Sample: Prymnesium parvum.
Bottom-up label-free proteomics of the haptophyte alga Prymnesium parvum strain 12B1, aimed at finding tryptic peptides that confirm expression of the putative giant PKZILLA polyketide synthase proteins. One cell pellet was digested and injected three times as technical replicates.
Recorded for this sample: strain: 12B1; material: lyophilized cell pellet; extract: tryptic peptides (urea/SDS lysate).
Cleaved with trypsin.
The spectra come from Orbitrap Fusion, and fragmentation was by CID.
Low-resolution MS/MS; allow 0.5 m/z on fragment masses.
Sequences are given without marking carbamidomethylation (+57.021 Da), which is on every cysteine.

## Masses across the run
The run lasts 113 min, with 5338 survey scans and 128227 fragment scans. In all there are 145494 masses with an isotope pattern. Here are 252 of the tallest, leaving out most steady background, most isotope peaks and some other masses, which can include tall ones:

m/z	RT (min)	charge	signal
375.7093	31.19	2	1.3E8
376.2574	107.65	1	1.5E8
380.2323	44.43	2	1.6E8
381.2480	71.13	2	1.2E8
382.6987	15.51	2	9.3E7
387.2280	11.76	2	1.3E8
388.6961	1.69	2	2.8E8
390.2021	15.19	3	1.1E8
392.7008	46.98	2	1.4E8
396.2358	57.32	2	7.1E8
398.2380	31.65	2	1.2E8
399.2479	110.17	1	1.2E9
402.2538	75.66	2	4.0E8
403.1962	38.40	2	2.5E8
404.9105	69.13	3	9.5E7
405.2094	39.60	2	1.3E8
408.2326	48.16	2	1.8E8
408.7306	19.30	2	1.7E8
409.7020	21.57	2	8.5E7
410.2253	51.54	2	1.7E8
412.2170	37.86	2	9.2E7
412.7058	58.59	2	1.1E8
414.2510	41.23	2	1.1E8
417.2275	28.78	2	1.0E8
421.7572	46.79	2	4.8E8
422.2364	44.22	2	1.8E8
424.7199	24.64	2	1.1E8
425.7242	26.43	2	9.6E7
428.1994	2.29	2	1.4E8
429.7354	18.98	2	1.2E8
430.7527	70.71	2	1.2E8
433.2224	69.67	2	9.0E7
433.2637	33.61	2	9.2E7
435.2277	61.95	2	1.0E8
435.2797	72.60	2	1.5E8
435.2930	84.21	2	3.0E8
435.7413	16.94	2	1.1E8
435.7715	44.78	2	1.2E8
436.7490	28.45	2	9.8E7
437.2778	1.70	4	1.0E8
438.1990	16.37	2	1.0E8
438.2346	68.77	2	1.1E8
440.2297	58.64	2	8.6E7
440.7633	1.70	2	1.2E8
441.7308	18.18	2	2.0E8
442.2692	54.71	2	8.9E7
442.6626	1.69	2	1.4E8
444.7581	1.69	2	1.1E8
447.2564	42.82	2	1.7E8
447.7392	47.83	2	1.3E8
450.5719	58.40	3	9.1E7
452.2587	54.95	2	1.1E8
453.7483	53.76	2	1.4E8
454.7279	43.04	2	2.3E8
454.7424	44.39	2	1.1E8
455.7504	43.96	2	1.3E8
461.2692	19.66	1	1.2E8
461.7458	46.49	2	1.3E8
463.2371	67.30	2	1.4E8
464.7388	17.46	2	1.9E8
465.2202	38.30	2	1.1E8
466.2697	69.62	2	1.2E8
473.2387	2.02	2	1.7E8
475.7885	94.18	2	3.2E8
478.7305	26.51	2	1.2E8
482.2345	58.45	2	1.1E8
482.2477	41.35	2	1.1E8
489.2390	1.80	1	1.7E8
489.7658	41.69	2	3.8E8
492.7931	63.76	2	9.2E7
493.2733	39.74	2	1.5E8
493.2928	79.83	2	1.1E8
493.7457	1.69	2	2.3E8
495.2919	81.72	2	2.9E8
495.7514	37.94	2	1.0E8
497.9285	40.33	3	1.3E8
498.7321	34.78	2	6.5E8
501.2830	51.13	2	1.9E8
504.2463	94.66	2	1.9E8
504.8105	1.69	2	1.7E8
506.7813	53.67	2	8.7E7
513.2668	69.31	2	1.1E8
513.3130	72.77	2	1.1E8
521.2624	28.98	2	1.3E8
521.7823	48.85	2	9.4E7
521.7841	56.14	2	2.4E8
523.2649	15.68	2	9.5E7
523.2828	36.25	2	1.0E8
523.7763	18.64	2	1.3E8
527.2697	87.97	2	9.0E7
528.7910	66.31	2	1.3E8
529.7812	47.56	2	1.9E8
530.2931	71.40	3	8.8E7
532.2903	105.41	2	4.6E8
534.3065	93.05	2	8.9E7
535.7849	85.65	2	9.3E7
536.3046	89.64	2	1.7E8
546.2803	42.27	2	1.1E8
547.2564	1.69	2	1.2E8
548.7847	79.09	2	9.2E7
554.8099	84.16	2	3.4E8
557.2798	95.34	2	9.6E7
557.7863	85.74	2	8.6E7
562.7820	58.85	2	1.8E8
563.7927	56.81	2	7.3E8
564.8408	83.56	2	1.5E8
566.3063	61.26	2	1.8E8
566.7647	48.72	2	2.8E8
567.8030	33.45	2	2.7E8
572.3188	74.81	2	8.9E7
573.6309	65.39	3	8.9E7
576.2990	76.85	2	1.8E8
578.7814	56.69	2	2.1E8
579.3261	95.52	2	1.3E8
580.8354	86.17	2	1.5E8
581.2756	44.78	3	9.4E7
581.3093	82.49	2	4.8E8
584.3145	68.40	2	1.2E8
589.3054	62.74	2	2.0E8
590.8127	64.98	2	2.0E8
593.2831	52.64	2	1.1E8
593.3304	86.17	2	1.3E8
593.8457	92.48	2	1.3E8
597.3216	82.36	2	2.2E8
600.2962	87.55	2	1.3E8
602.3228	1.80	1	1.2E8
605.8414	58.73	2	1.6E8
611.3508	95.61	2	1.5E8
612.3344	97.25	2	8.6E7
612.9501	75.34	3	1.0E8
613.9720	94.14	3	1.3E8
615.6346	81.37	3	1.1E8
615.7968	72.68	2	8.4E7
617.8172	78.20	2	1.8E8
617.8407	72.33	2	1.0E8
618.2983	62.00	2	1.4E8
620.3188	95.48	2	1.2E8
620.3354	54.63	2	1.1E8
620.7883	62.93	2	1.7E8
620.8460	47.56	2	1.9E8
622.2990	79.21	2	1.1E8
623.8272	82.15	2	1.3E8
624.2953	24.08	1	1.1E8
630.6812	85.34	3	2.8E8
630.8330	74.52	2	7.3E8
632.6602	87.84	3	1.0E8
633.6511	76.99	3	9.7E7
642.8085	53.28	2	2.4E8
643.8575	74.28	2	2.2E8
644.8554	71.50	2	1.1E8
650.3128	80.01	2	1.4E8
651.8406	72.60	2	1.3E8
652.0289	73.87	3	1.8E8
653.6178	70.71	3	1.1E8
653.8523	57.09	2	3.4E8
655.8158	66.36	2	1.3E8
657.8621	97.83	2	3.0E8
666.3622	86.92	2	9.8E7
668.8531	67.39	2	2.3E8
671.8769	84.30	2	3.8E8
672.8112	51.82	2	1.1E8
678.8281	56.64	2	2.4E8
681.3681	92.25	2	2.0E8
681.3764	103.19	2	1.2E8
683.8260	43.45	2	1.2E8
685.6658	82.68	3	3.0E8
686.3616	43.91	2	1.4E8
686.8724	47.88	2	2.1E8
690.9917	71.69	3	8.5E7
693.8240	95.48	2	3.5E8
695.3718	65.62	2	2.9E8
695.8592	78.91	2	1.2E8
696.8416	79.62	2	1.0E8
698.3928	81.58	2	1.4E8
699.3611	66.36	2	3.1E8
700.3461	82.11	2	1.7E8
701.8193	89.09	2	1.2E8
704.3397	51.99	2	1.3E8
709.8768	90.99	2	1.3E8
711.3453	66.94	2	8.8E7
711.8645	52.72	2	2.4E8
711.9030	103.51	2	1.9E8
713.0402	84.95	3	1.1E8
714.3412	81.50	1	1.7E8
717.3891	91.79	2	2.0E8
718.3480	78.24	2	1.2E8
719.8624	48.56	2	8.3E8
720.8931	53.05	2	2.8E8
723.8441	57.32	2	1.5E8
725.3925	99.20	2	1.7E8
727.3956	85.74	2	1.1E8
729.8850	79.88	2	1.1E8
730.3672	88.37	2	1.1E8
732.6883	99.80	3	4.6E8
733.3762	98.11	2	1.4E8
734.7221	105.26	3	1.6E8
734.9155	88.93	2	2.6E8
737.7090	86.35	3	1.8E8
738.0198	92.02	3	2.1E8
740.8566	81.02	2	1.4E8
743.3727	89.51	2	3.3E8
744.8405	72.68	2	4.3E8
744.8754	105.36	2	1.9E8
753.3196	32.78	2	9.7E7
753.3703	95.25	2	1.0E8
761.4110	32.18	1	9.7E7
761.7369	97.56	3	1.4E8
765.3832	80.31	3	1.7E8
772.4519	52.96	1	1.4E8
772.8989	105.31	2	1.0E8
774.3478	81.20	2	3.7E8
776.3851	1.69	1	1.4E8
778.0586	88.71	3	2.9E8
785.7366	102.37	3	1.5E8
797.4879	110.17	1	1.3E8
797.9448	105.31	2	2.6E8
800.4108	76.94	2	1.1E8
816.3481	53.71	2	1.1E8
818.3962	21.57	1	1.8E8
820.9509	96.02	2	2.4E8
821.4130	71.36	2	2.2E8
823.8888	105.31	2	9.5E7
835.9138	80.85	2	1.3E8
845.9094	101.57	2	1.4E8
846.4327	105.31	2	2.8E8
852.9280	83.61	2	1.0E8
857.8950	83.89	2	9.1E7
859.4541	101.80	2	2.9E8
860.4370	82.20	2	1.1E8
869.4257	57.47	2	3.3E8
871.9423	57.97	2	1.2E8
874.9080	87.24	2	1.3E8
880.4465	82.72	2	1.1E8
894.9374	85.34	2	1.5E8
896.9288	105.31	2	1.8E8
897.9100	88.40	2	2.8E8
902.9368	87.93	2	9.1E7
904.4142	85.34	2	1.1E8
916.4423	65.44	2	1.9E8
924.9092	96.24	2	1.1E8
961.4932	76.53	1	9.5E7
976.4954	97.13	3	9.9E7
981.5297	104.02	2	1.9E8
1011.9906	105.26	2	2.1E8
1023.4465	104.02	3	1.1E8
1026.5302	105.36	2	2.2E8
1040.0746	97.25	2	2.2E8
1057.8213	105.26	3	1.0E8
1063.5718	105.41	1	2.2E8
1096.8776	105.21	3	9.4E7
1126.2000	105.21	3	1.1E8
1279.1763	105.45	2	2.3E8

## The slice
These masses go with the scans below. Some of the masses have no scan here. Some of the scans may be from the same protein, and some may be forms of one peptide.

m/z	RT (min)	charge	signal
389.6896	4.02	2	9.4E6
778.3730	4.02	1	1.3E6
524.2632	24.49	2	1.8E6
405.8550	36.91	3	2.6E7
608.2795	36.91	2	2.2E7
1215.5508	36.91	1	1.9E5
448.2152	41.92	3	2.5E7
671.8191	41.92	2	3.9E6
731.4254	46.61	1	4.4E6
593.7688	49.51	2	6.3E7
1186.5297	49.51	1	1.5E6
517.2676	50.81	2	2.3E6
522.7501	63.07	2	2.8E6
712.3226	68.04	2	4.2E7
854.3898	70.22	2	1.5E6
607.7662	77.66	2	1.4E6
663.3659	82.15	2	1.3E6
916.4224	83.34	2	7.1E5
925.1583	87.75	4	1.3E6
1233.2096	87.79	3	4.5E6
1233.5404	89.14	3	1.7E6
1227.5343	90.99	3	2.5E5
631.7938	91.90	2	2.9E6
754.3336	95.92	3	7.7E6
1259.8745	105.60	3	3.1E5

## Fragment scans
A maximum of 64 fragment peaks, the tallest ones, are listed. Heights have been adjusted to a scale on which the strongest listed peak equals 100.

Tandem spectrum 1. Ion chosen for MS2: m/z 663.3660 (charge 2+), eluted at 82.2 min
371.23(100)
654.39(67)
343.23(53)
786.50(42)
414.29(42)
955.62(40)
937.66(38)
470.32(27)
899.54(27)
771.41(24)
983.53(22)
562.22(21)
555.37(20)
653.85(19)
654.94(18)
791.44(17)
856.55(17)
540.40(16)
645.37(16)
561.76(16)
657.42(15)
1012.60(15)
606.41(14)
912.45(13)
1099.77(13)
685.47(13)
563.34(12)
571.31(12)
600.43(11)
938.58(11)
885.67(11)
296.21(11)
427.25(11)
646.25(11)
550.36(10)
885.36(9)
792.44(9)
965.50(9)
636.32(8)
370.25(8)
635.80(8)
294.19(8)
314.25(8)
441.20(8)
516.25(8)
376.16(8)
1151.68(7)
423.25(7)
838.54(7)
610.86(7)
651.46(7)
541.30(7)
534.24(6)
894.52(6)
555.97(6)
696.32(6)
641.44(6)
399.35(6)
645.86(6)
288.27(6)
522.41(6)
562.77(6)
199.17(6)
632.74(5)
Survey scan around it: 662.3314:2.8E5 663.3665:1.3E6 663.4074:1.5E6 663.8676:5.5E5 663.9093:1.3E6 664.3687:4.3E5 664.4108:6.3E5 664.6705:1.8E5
Plausible peptides:
* ISIIQNGWAPAR, probability 0.99
Protein: Uncharacterized protein (AB1Y20_022952, A0AB34JFN5)
Ion assignments:
ion	m/z
b3-H2O	296.21
b3	314.25
y3	343.23
a4	399.35
y4	414.29
b4	427.25
b5	555.37
y5	600.43
a6	641.44
b6-H2O	651.46
p-H2O^2+	654.39
y6	657.42
y7	771.41
b8-H2O	894.52
y8	899.54
b8	912.45
b9-H2O	965.50
b9	983.53
y9	1012.60
b11	1151.68

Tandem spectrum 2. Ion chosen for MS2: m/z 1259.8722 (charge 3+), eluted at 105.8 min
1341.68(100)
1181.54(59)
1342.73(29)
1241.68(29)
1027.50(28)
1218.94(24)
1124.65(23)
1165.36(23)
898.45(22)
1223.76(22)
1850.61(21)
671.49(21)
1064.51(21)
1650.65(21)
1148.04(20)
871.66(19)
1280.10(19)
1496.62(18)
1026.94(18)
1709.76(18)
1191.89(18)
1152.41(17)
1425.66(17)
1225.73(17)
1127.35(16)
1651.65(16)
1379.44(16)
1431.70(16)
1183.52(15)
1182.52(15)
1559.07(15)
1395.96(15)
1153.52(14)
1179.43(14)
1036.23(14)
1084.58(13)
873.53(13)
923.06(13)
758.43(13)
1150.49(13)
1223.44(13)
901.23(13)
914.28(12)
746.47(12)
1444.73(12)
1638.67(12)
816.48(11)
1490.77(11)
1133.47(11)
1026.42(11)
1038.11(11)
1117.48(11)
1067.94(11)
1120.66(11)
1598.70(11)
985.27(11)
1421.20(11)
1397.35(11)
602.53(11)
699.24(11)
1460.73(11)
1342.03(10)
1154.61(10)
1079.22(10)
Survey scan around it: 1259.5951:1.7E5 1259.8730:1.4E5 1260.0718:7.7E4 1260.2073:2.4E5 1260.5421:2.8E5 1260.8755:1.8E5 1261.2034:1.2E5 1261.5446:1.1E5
Plausible peptides:
* EFYTSASCCDASGDVSITDLSGICPSVSESTTFAR, probability 0.90
Protein: Uncharacterized protein (AB1Y20_022952, A0AB34JFN5)
Ion assignments:
ion	m/z
b6	699.24
y8	898.45
y17^2+	914.28
y20^2+	1064.51
y10	1084.58
y11	1181.54
y11 isotope	1182.52
b23^2+	1218.94
y12	1341.68
b12	1379.44
b27-H2O^2+	1431.70
y28^2+	1496.62
y15	1598.70
b15	1650.65
b15 isotope	1651.65
b17	1850.61

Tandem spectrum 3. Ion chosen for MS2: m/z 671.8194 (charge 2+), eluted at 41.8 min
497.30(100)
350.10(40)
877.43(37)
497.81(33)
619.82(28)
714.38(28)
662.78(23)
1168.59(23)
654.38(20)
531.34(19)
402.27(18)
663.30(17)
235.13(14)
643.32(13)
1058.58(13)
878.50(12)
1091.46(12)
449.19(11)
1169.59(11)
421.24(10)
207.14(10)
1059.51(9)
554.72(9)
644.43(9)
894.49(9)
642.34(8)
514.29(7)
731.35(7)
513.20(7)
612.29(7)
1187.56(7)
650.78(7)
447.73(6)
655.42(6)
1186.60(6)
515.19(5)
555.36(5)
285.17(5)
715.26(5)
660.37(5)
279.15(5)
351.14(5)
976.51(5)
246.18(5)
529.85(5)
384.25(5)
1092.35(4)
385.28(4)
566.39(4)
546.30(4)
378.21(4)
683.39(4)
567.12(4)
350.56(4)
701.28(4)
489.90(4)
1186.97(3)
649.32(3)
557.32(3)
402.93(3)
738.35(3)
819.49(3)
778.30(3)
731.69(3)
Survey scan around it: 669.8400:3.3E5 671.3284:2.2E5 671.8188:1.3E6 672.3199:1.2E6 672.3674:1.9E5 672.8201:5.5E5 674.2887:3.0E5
Plausible peptides:
* AYDVYAEEARR, probability 0.99
Protein: Uncharacterized protein (AB1Y20_022952, A0AB34JFN5)
Ion assignments:
ion	m/z
a2	207.14
b2	235.13
b3	350.10
y3-H2O	384.25
y3	402.27
a4	421.24
y7^2+	447.73
b4	449.19
y8^2+	497.30
y4-NH3	514.29
y4	531.34
y9^2+	554.72
b5	612.29
y5-H2O	642.34
y5-NH3	643.32
y5	660.37
p-H2O^2+	662.78
b6	683.39
y6-NH3	714.38
y6-NH3 isotope	715.26
y6	731.35
y7-NH3	877.43
y7-NH3 isotope	878.50
y7	894.49
y8-NH3	976.51
y9-NH3	1091.46
y9-NH3 isotope	1092.35
b10	1168.59
b10 isotope	1169.59

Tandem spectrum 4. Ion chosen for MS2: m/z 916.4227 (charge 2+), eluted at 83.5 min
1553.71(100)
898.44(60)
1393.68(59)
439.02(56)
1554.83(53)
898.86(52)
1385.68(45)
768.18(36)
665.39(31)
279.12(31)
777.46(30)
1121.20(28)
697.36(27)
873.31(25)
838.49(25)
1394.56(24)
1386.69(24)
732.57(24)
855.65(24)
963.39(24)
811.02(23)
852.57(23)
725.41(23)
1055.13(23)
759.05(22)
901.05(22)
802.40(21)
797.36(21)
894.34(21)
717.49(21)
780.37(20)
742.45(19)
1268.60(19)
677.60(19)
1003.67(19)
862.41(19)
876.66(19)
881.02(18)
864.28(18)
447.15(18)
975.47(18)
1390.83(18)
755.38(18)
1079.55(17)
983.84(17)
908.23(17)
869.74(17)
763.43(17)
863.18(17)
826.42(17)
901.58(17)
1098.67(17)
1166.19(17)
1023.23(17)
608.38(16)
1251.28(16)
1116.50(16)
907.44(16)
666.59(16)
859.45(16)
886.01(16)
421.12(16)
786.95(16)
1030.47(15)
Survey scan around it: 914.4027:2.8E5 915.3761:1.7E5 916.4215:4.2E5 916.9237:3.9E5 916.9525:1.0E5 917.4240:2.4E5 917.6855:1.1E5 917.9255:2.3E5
Plausible peptides:
* TGQCPATNTVHLLCPY, probability 0.85
Protein: Uncharacterized protein (AB1Y20_015359, A0AB34JY90)
Ion assignments:
ion	m/z
y2	279.12
y3-H2O	421.12
y3	439.02
b4	447.15
y5	665.39
y5 isotope	666.59
b13^2+	697.36
b14^2+	777.46
y6	802.40
y7	901.58
p-H2O^2+	907.44
b10	1030.47
y9	1116.50
y12	1385.68
y12 isotope	1386.69
b13	1393.68
b13 isotope	1394.56
b14	1553.71
b14 isotope	1554.83

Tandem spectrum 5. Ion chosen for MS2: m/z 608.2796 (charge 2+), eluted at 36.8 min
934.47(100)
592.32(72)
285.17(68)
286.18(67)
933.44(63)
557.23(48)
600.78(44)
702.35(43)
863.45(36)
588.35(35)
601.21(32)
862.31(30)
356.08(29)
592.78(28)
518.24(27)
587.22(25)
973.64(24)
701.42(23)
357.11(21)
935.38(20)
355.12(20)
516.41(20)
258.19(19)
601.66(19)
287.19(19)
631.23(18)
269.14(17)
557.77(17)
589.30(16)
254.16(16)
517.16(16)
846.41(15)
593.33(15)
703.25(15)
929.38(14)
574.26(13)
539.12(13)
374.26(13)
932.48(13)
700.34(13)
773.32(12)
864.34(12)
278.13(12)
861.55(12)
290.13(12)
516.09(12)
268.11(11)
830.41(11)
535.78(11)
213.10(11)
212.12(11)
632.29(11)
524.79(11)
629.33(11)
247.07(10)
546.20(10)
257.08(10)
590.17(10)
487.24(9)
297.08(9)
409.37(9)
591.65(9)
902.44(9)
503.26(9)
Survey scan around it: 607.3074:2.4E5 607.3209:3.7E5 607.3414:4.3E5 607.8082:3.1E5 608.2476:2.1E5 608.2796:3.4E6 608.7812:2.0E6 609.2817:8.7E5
Plausible peptides:
* FHACIAPEDR, probability 0.90
Protein: Uncharacterized protein (AB1Y20_022952, A0AB34JFN5)
Ion assignments:
ion	m/z
a2	257.08
b2	285.17
y2	290.13
b3	356.08
b4 or y4	516.09
y5	587.22
b5	629.33
y6 or b6	700.34

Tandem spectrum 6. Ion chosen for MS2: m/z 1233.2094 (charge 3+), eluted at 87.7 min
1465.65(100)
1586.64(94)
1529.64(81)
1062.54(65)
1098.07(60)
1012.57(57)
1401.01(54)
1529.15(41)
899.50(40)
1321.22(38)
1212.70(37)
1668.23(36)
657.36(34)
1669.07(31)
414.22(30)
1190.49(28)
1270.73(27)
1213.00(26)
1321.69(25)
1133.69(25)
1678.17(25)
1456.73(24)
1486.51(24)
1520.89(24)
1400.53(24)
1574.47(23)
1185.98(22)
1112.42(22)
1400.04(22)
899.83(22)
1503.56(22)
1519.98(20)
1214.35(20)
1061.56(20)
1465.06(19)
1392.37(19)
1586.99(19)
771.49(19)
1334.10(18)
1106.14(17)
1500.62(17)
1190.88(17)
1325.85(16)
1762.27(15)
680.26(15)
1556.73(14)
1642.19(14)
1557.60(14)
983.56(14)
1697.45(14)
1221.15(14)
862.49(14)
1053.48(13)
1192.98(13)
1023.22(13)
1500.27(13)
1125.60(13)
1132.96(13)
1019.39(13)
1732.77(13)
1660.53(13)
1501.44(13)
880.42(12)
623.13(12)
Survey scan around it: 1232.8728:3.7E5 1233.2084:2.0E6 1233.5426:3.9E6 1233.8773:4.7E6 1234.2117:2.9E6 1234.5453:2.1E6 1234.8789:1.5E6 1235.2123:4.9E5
Compared with scan 1, this peptide measures about 2371.89 Da heavier. Recurring here: scan 1's y4, y6, y7, y8 and y9.
Plausible peptides:
* ASGFYNGAECTCNAAGTCQSAGHISIIQNGWAPAR, probability 0.99
Protein: Uncharacterized protein (AB1Y20_022952, A0AB34JFN5)
Ion assignments:
ion	m/z
y4	414.22
y6	657.36
b7-NH3	680.26
y7	771.49
b9-NH3	880.42
y8	899.50
y18^2+	983.56
y9	1012.57
y20^2+	1062.54
y21^2+	1098.07
y10	1125.60
y22^2+	1133.69
y23^2+	1190.49
y11	1212.70
y24^2+	1270.73
y25^2+	1321.22
y12	1325.85
y26-H2O^2+	1392.37
b27^2+	1400.04
y26^2+	1401.01
y27-H2O^2+	1456.73
y27^2+	1465.65
b14-NH3	1486.51
b14	1503.56
y14	1519.98
y29^2+	1529.64
y30^2+	1586.64
y31^2+	1668.23
b32^2+	1678.17
b17 or y32-H2O^2+	1732.77
b34^2+	1762.27

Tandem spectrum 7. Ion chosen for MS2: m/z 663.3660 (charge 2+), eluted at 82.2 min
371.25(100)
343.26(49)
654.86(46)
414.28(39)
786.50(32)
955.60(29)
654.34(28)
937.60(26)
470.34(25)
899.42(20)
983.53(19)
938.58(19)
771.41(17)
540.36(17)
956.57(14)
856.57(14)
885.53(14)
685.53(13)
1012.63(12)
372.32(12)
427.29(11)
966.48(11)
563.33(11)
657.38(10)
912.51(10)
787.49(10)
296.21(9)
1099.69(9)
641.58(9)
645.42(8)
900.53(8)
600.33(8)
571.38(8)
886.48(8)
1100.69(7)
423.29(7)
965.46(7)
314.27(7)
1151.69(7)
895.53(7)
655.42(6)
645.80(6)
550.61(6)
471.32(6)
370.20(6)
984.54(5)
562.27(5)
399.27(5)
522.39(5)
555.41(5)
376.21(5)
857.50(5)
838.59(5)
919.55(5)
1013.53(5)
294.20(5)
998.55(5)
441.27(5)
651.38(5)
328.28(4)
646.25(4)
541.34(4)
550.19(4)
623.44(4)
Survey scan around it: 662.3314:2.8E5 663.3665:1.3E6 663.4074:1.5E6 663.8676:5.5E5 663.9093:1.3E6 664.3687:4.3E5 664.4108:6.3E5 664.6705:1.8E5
Same precursor as scan 1 and at about the same time. Recurring here: scan 1's b11, y3, y4, y5, y6, y7, y8 and y9.
Plausible peptides:
* ISIIQNGWAPAR, probability 0.99
Protein: Uncharacterized protein (AB1Y20_022952, A0AB34JFN5)
Ion assignments:
ion	m/z
b3-H2O	296.21
b3	314.27
y3	343.26
a4	399.27
y4	414.28
b4	427.29
b5	555.41
y10^2+	563.33
y5	600.33
b6-H2O	651.38
p-H2O^2+	654.86
y6	657.38
y7	771.41
b8-NH3	895.53
y8	899.42
y8 isotope	900.53
b8	912.51
a9	955.60
b9-H2O	965.46
b9-NH3	966.48
b9	983.53
b9 isotope	984.54
y9	1012.63
y9 isotope	1013.53
b11	1151.69

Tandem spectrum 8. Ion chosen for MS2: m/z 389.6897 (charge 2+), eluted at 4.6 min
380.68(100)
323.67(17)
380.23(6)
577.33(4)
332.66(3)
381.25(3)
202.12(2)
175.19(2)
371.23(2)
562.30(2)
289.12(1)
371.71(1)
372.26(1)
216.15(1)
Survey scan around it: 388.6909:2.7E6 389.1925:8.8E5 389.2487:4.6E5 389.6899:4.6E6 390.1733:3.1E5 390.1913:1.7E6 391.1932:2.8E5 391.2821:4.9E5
Plausible peptides:
* GGSPTMTK, probability 0.90
Protein: Uncharacterized protein (AB1Y20_022952, A0AB34JFN5)
Ion assignments:
ion	m/z
b3	202.12
y6-H2O^2+	323.67
y6^2+	332.66
p-H2O^2+	380.68
y5	577.33

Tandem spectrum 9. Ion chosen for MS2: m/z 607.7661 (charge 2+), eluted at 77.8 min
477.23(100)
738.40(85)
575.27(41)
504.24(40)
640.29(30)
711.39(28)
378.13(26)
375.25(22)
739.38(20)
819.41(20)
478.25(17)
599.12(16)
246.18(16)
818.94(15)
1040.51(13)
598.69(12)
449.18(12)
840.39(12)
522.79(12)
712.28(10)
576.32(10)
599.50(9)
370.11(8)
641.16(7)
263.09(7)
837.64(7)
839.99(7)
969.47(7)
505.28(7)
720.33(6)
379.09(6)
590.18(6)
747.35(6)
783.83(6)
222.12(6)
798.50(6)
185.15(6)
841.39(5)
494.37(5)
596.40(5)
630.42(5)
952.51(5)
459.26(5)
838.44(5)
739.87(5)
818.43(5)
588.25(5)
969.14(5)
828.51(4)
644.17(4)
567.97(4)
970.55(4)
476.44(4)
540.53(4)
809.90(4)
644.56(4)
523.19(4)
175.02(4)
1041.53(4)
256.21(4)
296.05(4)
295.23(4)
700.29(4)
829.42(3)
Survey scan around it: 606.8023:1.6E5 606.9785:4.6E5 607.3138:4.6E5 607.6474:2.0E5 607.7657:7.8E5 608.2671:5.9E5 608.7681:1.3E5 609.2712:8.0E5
Plausible peptides:
* [+27.9949]-AYDVYAEEAR, probability 0.90
Protein: Uncharacterized protein (AB1Y20_022952, A0AB34JFN5)
Ion assignments:
ion	m/z
y1	175.02
y2	246.18
b2	263.09
y3	375.25
b3	378.13
b3 isotope	379.09
a4	449.18
b4-H2O	459.26
b4	477.23
b4 isotope	478.25
y4	504.24
y4 isotope	505.28
y5	575.27
y5 isotope	576.32
p-H2O^2+	599.12
b5	640.29
b5 isotope	641.16
b6	711.39
b6 isotope	712.28
y6-H2O	720.33
y6	738.40
y6 isotope	739.38
y7-H2O	819.41
b7	840.39
b7 isotope	841.39
y8	952.51
b8	969.47
b8 isotope	970.55
b9	1040.51
b9 isotope	1041.53

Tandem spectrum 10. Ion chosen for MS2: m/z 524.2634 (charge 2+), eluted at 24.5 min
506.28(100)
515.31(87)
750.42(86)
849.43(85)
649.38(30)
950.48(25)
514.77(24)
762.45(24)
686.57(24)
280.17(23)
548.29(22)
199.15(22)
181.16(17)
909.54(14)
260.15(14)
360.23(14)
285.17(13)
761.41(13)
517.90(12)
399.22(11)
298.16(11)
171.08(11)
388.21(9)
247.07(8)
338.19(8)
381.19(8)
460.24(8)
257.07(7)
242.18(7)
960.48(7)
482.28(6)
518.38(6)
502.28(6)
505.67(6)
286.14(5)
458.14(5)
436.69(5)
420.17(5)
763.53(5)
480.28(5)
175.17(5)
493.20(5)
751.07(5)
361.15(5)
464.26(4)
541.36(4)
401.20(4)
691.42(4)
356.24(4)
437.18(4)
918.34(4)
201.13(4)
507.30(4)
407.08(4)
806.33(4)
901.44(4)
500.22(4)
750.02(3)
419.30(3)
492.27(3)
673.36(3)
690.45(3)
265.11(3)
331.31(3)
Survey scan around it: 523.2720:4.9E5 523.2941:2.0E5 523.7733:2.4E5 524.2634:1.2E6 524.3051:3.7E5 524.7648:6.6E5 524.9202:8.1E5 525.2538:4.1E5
Plausible peptides:
* PTVTTCGGVR, probability 0.99
Protein: Uncharacterized protein (AB1Y20_022952, A0AB34JFN5)
Ion assignments:
ion	m/z
a2	171.08
y1	175.17
b2-H2O	181.16
b2	199.15
y2-NH3	257.07
b3-H2O	280.17
b3	298.16
y3	331.31
b4-H2O	381.19
y4	388.21
b4	399.22
b5-H2O	482.28
b5	500.22
p-H2O^2+	515.31
y5	548.29
y6	649.38
y7	750.42
y8	849.43
y9	950.48

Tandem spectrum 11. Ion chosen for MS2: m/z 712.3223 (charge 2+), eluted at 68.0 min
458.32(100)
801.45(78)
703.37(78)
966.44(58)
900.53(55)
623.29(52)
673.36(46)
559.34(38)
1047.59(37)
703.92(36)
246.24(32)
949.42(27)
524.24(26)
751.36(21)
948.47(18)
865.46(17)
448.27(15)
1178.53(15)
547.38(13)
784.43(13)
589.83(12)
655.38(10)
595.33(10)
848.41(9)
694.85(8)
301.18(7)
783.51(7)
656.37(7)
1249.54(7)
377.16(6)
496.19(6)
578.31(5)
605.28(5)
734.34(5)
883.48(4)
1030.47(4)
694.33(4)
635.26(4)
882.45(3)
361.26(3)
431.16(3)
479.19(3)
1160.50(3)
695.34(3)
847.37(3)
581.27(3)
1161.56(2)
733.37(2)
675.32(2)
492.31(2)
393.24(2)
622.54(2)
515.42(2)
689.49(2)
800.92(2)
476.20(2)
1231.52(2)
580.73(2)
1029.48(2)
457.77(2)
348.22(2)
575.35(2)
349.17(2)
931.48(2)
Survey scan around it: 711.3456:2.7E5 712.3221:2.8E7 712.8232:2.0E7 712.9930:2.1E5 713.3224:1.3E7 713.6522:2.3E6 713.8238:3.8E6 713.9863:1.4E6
Plausible peptides:
* GGMMFVQNTPDAR, probability 0.99
Protein: Uncharacterized protein (AB1Y20_022952, A0AB34JFN5)
Ion assignments:
ion	m/z
y2	246.24
y3	361.26
b4	377.16
y4	458.32
a5	496.19
b5	524.24
y5	559.34
y10^2+	589.83
a6	595.33
b6-H2O	605.28
b6	623.29
y6-H2O or y11^2+	655.38
y6	673.36
p-H2O^2+	703.37
b7-H2O	733.37
b7-NH3	734.34
b7	751.36
y7-H2O	783.51
y7-NH3	784.43
y7	801.45
b8-H2O	847.37
b8-NH3	848.41
b8	865.46
y8-H2O	882.45
y8-NH3	883.48
y8	900.53
b9-H2O	948.47
b9-NH3	949.42
b9	966.44
y9-H2O	1029.48
y9-NH3	1030.47
y9	1047.59
b11-H2O	1160.50
b11 or y10	1178.53
b12-H2O	1231.52
b12	1249.54

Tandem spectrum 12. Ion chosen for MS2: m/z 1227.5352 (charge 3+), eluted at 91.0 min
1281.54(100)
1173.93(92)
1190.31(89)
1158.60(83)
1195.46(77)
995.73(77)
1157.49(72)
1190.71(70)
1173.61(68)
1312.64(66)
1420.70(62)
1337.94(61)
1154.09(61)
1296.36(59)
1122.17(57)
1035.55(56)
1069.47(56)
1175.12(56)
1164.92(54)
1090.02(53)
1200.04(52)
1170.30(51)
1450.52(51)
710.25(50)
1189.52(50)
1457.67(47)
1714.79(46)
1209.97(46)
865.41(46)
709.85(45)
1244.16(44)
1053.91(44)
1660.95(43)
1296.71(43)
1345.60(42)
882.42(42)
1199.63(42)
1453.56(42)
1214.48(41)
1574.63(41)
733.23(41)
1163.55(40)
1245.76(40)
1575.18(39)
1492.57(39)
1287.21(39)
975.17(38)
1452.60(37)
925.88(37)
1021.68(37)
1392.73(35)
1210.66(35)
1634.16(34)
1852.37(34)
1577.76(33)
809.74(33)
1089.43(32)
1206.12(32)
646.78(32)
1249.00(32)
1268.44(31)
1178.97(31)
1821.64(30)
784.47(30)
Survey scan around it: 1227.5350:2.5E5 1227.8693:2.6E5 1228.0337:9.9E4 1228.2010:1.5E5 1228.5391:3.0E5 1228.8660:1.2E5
Plausible peptides:
* ASGFYNGAECTCNAAGTCQSAGHISIIQN[-17.0265]GWAPAR, probability 0.30
* ASGFYNGAECTCNAAGTCQSAGHISIIQ[-17.0265]NGWAPAR, probability 0.10
Protein: Uncharacterized protein (AB1Y20_022952, A0AB34JFN5), if the peptide is right
Ion assignments, assuming the first:
ion	m/z
y8	882.42
y18^2+	975.17
y9	995.73
b21^2+ or y21^2+	1090.02
b11	1158.60
b25^2+	1287.21
y25^2+	1312.64
y26^2+	1392.73
b15	1574.63
b31^2+	1634.16
y16	1660.95

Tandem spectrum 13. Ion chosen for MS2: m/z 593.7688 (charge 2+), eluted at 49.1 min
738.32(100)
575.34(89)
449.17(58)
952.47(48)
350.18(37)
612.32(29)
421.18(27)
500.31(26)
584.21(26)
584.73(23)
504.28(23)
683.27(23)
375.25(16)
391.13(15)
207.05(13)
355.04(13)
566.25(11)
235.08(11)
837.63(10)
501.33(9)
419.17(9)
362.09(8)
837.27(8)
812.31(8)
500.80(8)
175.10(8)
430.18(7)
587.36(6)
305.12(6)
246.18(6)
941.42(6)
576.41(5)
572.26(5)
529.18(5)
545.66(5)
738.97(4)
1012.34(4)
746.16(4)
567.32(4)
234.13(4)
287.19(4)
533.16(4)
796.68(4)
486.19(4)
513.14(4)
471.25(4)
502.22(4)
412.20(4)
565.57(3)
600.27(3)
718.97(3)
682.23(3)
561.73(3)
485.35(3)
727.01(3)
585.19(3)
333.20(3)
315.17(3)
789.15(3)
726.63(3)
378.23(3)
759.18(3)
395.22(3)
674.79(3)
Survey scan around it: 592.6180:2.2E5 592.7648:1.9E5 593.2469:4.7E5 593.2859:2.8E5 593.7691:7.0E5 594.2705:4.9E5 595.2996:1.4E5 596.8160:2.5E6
Relative to scan 9, this peptide measures about 27.99 Da lighter. Recurring here: scan 9's y1, y2, y3, y4, y5, y6 and y8. Shifted by that mass: scan 9's b2 to 235.08, b3 to 350.18, b4 to 449.17, b5 to 612.32, b6 to 683.27.
Plausible peptides:
* AYDVYAEEAR, probability 0.99
Protein: Uncharacterized protein (AB1Y20_022952, A0AB34JFN5)
Ion assignments:
ion	m/z
y1	175.10
a2	207.05
b2	235.08
y2	246.18
b3	350.18
y3	375.25
y7^2+	419.17
a4	421.18
b4	449.17
y4-H2O	486.19
y4	504.28
y5	575.34
y5 isotope	576.41
p-H2O^2+	584.73
b5	612.32
b6	683.27
y6	738.32
b7	812.31
y7	837.63
b8	941.42
y8	952.47

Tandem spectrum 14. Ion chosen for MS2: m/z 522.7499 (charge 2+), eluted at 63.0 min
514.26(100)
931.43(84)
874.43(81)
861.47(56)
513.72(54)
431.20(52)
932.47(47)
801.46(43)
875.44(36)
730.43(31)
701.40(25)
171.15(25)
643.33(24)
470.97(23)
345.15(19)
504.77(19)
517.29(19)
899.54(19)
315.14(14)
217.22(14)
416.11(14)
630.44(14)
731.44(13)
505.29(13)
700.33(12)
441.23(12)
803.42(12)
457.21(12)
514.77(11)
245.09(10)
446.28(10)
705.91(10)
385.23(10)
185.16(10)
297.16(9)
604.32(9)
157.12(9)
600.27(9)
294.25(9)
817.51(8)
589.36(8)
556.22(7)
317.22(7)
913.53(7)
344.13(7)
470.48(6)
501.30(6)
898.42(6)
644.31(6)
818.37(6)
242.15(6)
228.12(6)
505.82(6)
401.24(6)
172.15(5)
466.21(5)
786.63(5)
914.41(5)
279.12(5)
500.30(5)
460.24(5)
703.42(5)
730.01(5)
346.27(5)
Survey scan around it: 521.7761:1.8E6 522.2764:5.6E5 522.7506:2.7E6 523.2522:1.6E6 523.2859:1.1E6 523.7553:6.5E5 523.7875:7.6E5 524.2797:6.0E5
Plausible peptides:
* IGGSSSDFFK, probability 0.99
Protein: Uncharacterized protein (AB1Y20_022952, A0AB34JFN5)
Ion assignments:
ion	m/z
b2	171.15
b3	228.12
y2	294.25
b4-H2O	297.16
b4	315.14
y3	441.23
y9^2+	466.21
p-H2O^2+	513.72
y4	556.22
b7	604.32
y5	643.33
y5 isotope	644.31
y6	730.43
y6 isotope	731.44
y7	817.51
y8	874.43
y8 isotope	875.44
b9	898.42
y9-H2O	913.53
y9	931.43
y9 isotope	932.47

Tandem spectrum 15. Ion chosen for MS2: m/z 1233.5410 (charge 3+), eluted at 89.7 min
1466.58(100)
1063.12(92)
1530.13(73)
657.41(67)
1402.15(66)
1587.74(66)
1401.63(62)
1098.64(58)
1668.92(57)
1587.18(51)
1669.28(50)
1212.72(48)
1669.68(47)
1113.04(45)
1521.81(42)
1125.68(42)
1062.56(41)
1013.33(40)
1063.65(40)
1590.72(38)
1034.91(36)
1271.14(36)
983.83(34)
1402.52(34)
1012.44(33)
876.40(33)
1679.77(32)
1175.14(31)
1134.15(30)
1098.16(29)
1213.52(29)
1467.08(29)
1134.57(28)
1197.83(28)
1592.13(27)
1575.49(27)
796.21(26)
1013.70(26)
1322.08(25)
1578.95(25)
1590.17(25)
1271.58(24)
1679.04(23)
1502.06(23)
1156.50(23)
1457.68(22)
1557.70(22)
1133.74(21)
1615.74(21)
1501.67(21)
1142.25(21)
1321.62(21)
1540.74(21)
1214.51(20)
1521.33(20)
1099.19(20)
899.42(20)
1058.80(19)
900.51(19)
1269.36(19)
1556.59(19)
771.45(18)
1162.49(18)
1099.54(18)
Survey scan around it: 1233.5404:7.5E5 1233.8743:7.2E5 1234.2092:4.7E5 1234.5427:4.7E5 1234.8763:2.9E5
Against scan 6, this peptide measures about 0.99 Da heavier. Recurring here: that scan's y8, y9, y10, y11, y18^2+, y22^2+, y24^2+ and y29^2+.
Plausible peptides:
* ASGFYNGAECTCNAAGTCQ[+0.9840]SAGHISIIQNGWAPAR, probability 0.50
* ASGFYNGAECTCN[+0.9840]AAGTCQSAGHISIIQNGWAPAR, probability 0.30
* ASGFYNGAECTCNAAGTCQSAGHISIIQN[+0.9840]GWAPAR, probability 0.05
Protein: Uncharacterized protein (AB1Y20_022952, A0AB34JFN5)
Ion assignments, assuming the first:
ion	m/z
y6	657.41
y7	771.45
y15^2+	796.21
y8	899.42
y18^2+	983.83
y9	1012.44
y19^2+	1034.91
y30^3+	1058.80
y20^2+	1063.12
y21^2+	1098.64
y31^3+	1113.04
y10	1125.68
y22^2+	1134.15
y11	1212.72
y24^2+	1271.14
y25^2+	1322.08
y26^2+	1401.63
y27^2+	1466.58
y28^2+	1502.06
b29^2+	1521.81
y29^2+	1530.13
b15-H2O	1556.59
b15-NH3	1557.70
y30^2+	1587.18
y31^2+	1668.92
b32^2+	1679.04

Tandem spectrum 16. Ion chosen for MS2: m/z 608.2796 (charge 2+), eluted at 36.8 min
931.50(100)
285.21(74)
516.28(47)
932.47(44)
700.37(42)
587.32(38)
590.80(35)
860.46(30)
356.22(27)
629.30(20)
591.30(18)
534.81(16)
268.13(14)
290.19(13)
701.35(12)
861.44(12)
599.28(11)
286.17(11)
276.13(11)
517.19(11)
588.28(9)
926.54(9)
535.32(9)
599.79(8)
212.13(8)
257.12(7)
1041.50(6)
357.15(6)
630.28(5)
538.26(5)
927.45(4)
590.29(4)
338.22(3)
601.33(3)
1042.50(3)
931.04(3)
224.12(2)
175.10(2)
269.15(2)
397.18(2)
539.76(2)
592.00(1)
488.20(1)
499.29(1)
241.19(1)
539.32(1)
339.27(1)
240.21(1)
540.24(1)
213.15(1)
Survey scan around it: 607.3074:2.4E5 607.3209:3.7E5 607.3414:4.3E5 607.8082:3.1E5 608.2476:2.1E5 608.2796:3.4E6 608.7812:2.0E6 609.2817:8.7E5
Same precursor as scan 5 and at about the same time. The peaks in common include that scan's b2, b3, b5, y2 and y5.
Plausible peptides:
* FHACIAPEDR, probability 0.99
Protein: Uncharacterized protein (AB1Y20_022952, A0AB34JFN5)
Ion assignments:
ion	m/z
y1	175.10
a2	257.12
b2-NH3	268.13
b2	285.21
y2	290.19
b3-H2O	338.22
b3	356.22
b3 isotope	357.15
y4 or b4	516.28
y9^2+	534.81
y5	587.32
y5 isotope	588.28
p-H2O^2+	599.28
a5	601.33
b5	629.30
b5 isotope	630.28
y6	700.37
y6 isotope	701.35
y7	860.46
y7 isotope	861.44
b8	926.54
b8 isotope	927.45
y8	931.50
y8 isotope	932.47
b9	1041.50
b9 isotope	1042.50

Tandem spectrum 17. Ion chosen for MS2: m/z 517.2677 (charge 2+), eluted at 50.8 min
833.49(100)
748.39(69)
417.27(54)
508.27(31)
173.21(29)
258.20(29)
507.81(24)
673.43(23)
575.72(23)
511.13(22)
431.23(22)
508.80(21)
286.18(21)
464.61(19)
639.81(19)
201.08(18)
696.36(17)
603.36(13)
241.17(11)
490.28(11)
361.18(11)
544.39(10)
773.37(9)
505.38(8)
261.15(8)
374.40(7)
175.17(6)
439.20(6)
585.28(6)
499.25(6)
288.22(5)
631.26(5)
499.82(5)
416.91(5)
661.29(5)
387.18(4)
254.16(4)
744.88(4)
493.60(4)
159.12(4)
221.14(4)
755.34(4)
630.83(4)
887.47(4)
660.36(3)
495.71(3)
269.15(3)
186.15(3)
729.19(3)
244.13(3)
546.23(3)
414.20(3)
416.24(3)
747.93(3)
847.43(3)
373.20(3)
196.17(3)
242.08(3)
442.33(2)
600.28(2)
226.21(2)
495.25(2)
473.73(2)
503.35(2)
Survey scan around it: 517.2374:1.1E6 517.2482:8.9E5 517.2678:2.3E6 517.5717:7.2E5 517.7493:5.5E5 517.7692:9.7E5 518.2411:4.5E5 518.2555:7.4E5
Plausible peptides:
* SICEIGLNK, probability 0.99
Protein: Uncharacterized protein (AB1Y20_015359, A0AB34JY90)
Ion assignments:
ion	m/z
a2	173.21
b2	201.08
y2-NH3	244.13
y2	261.15
b3	361.18
y3	374.40
y7^2+	417.27
y4	431.23
b4	490.28
p-H2O^2+	508.27
y5	544.39
b5-H2O	585.28
b5	603.36
b6	660.36
y6	673.43
b7-H2O	755.34
b7	773.37
y7	833.49
b8	887.47

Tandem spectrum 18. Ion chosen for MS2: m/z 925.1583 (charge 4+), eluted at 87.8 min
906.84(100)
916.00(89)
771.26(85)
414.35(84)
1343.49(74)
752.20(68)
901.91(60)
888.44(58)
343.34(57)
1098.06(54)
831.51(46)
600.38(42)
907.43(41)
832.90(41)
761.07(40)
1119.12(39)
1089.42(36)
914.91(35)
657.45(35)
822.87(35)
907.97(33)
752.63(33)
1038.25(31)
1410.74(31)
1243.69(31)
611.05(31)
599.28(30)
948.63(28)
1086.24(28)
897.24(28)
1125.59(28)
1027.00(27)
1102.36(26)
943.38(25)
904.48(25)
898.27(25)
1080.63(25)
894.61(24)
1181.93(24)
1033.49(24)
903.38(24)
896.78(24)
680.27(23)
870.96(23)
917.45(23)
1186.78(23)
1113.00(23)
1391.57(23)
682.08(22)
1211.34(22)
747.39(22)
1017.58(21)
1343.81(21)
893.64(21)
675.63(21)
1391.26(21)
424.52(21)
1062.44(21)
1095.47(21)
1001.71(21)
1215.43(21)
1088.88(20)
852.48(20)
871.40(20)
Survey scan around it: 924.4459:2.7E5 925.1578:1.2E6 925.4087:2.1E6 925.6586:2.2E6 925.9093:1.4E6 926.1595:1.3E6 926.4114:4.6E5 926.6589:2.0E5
The same neutral mass as scan 6, at another charge and at about the same time. Shared peaks include scan 6's y4, y6, y10, y20^2+ and y21^2+.
Plausible peptides:
* ASGFYNGAECTCNAAGTCQSAGHISIIQNGWAPAR, probability 0.90
Protein: Uncharacterized protein (AB1Y20_022952, A0AB34JFN5)
Ion assignments:
ion	m/z
y3	343.34
y4	414.35
y5	600.38
y6	657.45
b7-NH3	680.27
y17-H2O^2+	894.61
y17^2+	903.38
y20^2+	1062.44
y21^2+	1098.06
y10	1125.59
b24^2+	1243.69
b26^2+	1343.49
b27-H2O^2+	1391.26

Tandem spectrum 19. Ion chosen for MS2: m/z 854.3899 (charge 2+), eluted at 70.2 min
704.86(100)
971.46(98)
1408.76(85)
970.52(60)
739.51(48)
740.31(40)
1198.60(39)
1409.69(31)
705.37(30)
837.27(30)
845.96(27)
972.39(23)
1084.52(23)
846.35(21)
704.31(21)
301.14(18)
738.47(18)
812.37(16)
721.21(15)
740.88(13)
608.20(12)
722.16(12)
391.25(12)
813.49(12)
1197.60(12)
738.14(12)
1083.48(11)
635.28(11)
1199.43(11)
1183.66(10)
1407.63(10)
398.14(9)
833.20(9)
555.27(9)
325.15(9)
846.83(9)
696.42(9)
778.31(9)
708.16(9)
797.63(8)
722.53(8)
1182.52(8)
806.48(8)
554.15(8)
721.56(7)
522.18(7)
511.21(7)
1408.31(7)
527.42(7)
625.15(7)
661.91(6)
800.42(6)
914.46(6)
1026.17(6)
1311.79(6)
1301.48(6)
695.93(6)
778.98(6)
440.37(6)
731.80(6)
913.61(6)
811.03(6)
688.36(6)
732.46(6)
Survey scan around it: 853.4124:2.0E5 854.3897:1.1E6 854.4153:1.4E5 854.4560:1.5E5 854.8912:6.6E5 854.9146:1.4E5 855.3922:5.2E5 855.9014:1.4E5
Plausible peptides:
* NDAPINLGTEEYESR, probability 0.99
Protein: Nodulin-like domain-containing protein (AB1Y20_003919, A0AB34J614)
Ion assignments:
ion	m/z
b3	301.14
y3	391.25
b4	398.14
b5	511.21
b6-NH3	608.20
y12^2+	704.31
b7	738.47
y14^2+	797.63
y6	812.37
y8	970.52
y9	1083.48
y10	1197.60
y12	1407.63

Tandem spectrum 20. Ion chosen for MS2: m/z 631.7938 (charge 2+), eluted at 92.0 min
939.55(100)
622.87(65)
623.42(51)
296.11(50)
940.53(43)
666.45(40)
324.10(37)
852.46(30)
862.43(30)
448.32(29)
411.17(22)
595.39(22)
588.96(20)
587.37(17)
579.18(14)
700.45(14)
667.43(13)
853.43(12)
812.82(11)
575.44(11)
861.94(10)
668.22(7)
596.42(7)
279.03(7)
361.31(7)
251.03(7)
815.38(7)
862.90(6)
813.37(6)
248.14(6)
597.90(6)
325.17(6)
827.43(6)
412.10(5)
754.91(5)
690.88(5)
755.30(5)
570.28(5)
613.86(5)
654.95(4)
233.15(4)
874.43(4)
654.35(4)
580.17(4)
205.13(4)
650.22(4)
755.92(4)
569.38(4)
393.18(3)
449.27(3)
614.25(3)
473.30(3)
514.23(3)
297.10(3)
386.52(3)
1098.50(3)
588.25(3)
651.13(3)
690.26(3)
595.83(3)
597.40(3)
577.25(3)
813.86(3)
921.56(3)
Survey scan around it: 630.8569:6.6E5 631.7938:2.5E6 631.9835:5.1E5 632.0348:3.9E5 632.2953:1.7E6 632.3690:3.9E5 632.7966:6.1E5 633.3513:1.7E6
Plausible peptides:
* CYSWAFSITK, probability 0.99
Protein: Uncharacterized protein (AB1Y20_022952, A0AB34JFN5)
Ion assignments:
ion	m/z
y2	248.14
a2	296.11
b2	324.10
y3	361.31
b3-H2O	393.18
b3	411.17
b3 isotope	412.10
y4	448.32
y4 isotope	449.27
b4-H2O	579.18
b4-H2O isotope	580.17
y5	595.39
p-H2O^2+	622.87
b5-H2O	650.22
y6	666.45
y6 isotope	667.43
b6	815.38
y7	852.46
y7 isotope	853.43
a7	874.43
y8-H2O	921.56
y8	939.55
y8 isotope	940.53
b9-H2O	1098.50

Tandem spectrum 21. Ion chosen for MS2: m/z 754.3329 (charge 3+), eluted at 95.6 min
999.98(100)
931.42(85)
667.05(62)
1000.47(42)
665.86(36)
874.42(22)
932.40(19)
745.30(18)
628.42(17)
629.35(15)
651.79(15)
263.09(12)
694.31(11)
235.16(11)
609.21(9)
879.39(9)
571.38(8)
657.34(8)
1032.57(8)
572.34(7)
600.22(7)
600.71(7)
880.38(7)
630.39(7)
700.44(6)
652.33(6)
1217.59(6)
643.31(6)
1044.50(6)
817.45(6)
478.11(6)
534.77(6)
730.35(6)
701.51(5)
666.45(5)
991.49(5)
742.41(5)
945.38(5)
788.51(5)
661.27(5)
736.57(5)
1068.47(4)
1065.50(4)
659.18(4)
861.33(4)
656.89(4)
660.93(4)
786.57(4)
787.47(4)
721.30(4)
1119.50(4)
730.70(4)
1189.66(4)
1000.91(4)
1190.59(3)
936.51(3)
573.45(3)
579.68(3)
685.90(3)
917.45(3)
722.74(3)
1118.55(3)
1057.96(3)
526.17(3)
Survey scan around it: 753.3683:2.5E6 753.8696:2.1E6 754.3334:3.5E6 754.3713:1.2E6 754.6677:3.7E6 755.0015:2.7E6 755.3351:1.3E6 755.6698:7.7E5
Compared with scan 14, this peptide measures about 1216.49 Da heavier. Shared peaks include scan 14's y5, y6, y7, y8 and y9.
Plausible peptides:
* MMPDYHGLSANIGGSSSDFFK, probability 0.99
Protein: Uncharacterized protein (AB1Y20_022952, A0AB34JFN5)
Ion assignments:
ion	m/z
a2	235.16
b2	263.09
b11^2+	609.21
y5	643.31
b12^2+	665.86
y19^3+	667.05
b13^2+	694.31
y6	730.35
y7	817.45
y8	874.42
y9	931.42
y9 isotope	932.40
b8	945.38
y19^2+	999.98
b9	1032.57
y10	1044.50
b20^2+	1057.96
y20^2+	1065.50
b11	1217.59

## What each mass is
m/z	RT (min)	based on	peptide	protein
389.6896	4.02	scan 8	GGSPTMTK	Uncharacterized protein (A0AB34JFN5)
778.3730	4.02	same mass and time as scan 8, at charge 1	GGSPTMTK	Uncharacterized protein (A0AB34JFN5)
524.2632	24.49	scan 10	PTVTTCGGVR	Uncharacterized protein (A0AB34JFN5)
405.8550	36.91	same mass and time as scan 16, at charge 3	FHACIAPEDR	Uncharacterized protein (A0AB34JFN5)
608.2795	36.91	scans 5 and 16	FHACIAPEDR	Uncharacterized protein (A0AB34JFN5)
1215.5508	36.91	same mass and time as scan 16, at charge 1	FHACIAPEDR	Uncharacterized protein (A0AB34JFN5)
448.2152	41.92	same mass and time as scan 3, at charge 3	AYDVYAEEARR	Uncharacterized protein (A0AB34JFN5)
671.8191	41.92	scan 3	AYDVYAEEARR	Uncharacterized protein (A0AB34JFN5)
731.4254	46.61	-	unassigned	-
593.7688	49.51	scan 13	AYDVYAEEAR	Uncharacterized protein (A0AB34JFN5)
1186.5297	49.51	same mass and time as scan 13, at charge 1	AYDVYAEEAR	Uncharacterized protein (A0AB34JFN5)
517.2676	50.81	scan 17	SICEIGLNK	Uncharacterized protein (A0AB34JY90)
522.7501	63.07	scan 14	IGGSSSDFFK	Uncharacterized protein (A0AB34JFN5)
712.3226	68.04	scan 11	GGMMFVQNTPDAR	Uncharacterized protein (A0AB34JFN5)
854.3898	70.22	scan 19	NDAPINLGTEEYESR	Nodulin-like domain-containing protein (A0AB34J614)
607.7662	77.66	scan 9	[+27.9949]-AYDVYAEEAR	Uncharacterized protein (A0AB34JFN5)
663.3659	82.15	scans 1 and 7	ISIIQNGWAPAR	Uncharacterized protein (A0AB34JFN5)
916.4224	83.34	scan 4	TGQCPATNTVHLLCPY	Uncharacterized protein (A0AB34JY90)
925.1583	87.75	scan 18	ASGFYNGAECTCNAAGTCQSAGHISIIQNGWAPAR	Uncharacterized protein (A0AB34JFN5)
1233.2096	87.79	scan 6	ASGFYNGAECTCNAAGTCQSAGHISIIQNGWAPAR	Uncharacterized protein (A0AB34JFN5)
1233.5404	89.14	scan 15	ASGFYNGAECTCNAAGTCQ[+0.9840]SAGHISIIQNGWAPAR (site uncertain)	Uncharacterized protein (A0AB34JFN5)
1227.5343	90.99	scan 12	ASGFYNGAECTCNAAGTCQSAGHISIIQN[-17.0265]GWAPAR (only a guess)	Uncharacterized protein (A0AB34JFN5), if the peptide is right
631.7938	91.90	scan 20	CYSWAFSITK	Uncharacterized protein (A0AB34JFN5)
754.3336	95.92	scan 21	MMPDYHGLSANIGGSSSDFFK	Uncharacterized protein (A0AB34JFN5)
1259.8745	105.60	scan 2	EFYTSASCCDASGDVSITDLSGICPSVSESTTFAR	Uncharacterized protein (A0AB34JFN5)

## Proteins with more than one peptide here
- Scans 1, 2, 3, 5, 6, 7, 8, 9, 10, 11, 13, 14, 15, 16, 18, 20 and 21: 12 peptides of Uncharacterized protein (AB1Y20_022952, A0AB34JFN5). These scans cover residues 87-131, 200-207, 320-354, 394-403, 427-436, 444-456, 546-566 and 607-617 of its 709 residues. Scan 12 may belong here too.
- Scans 4 and 17: 2 peptides of Uncharacterized protein (AB1Y20_015359, A0AB34JY90). These scans cover residues 23-38 and 114-122 of its 294 residues.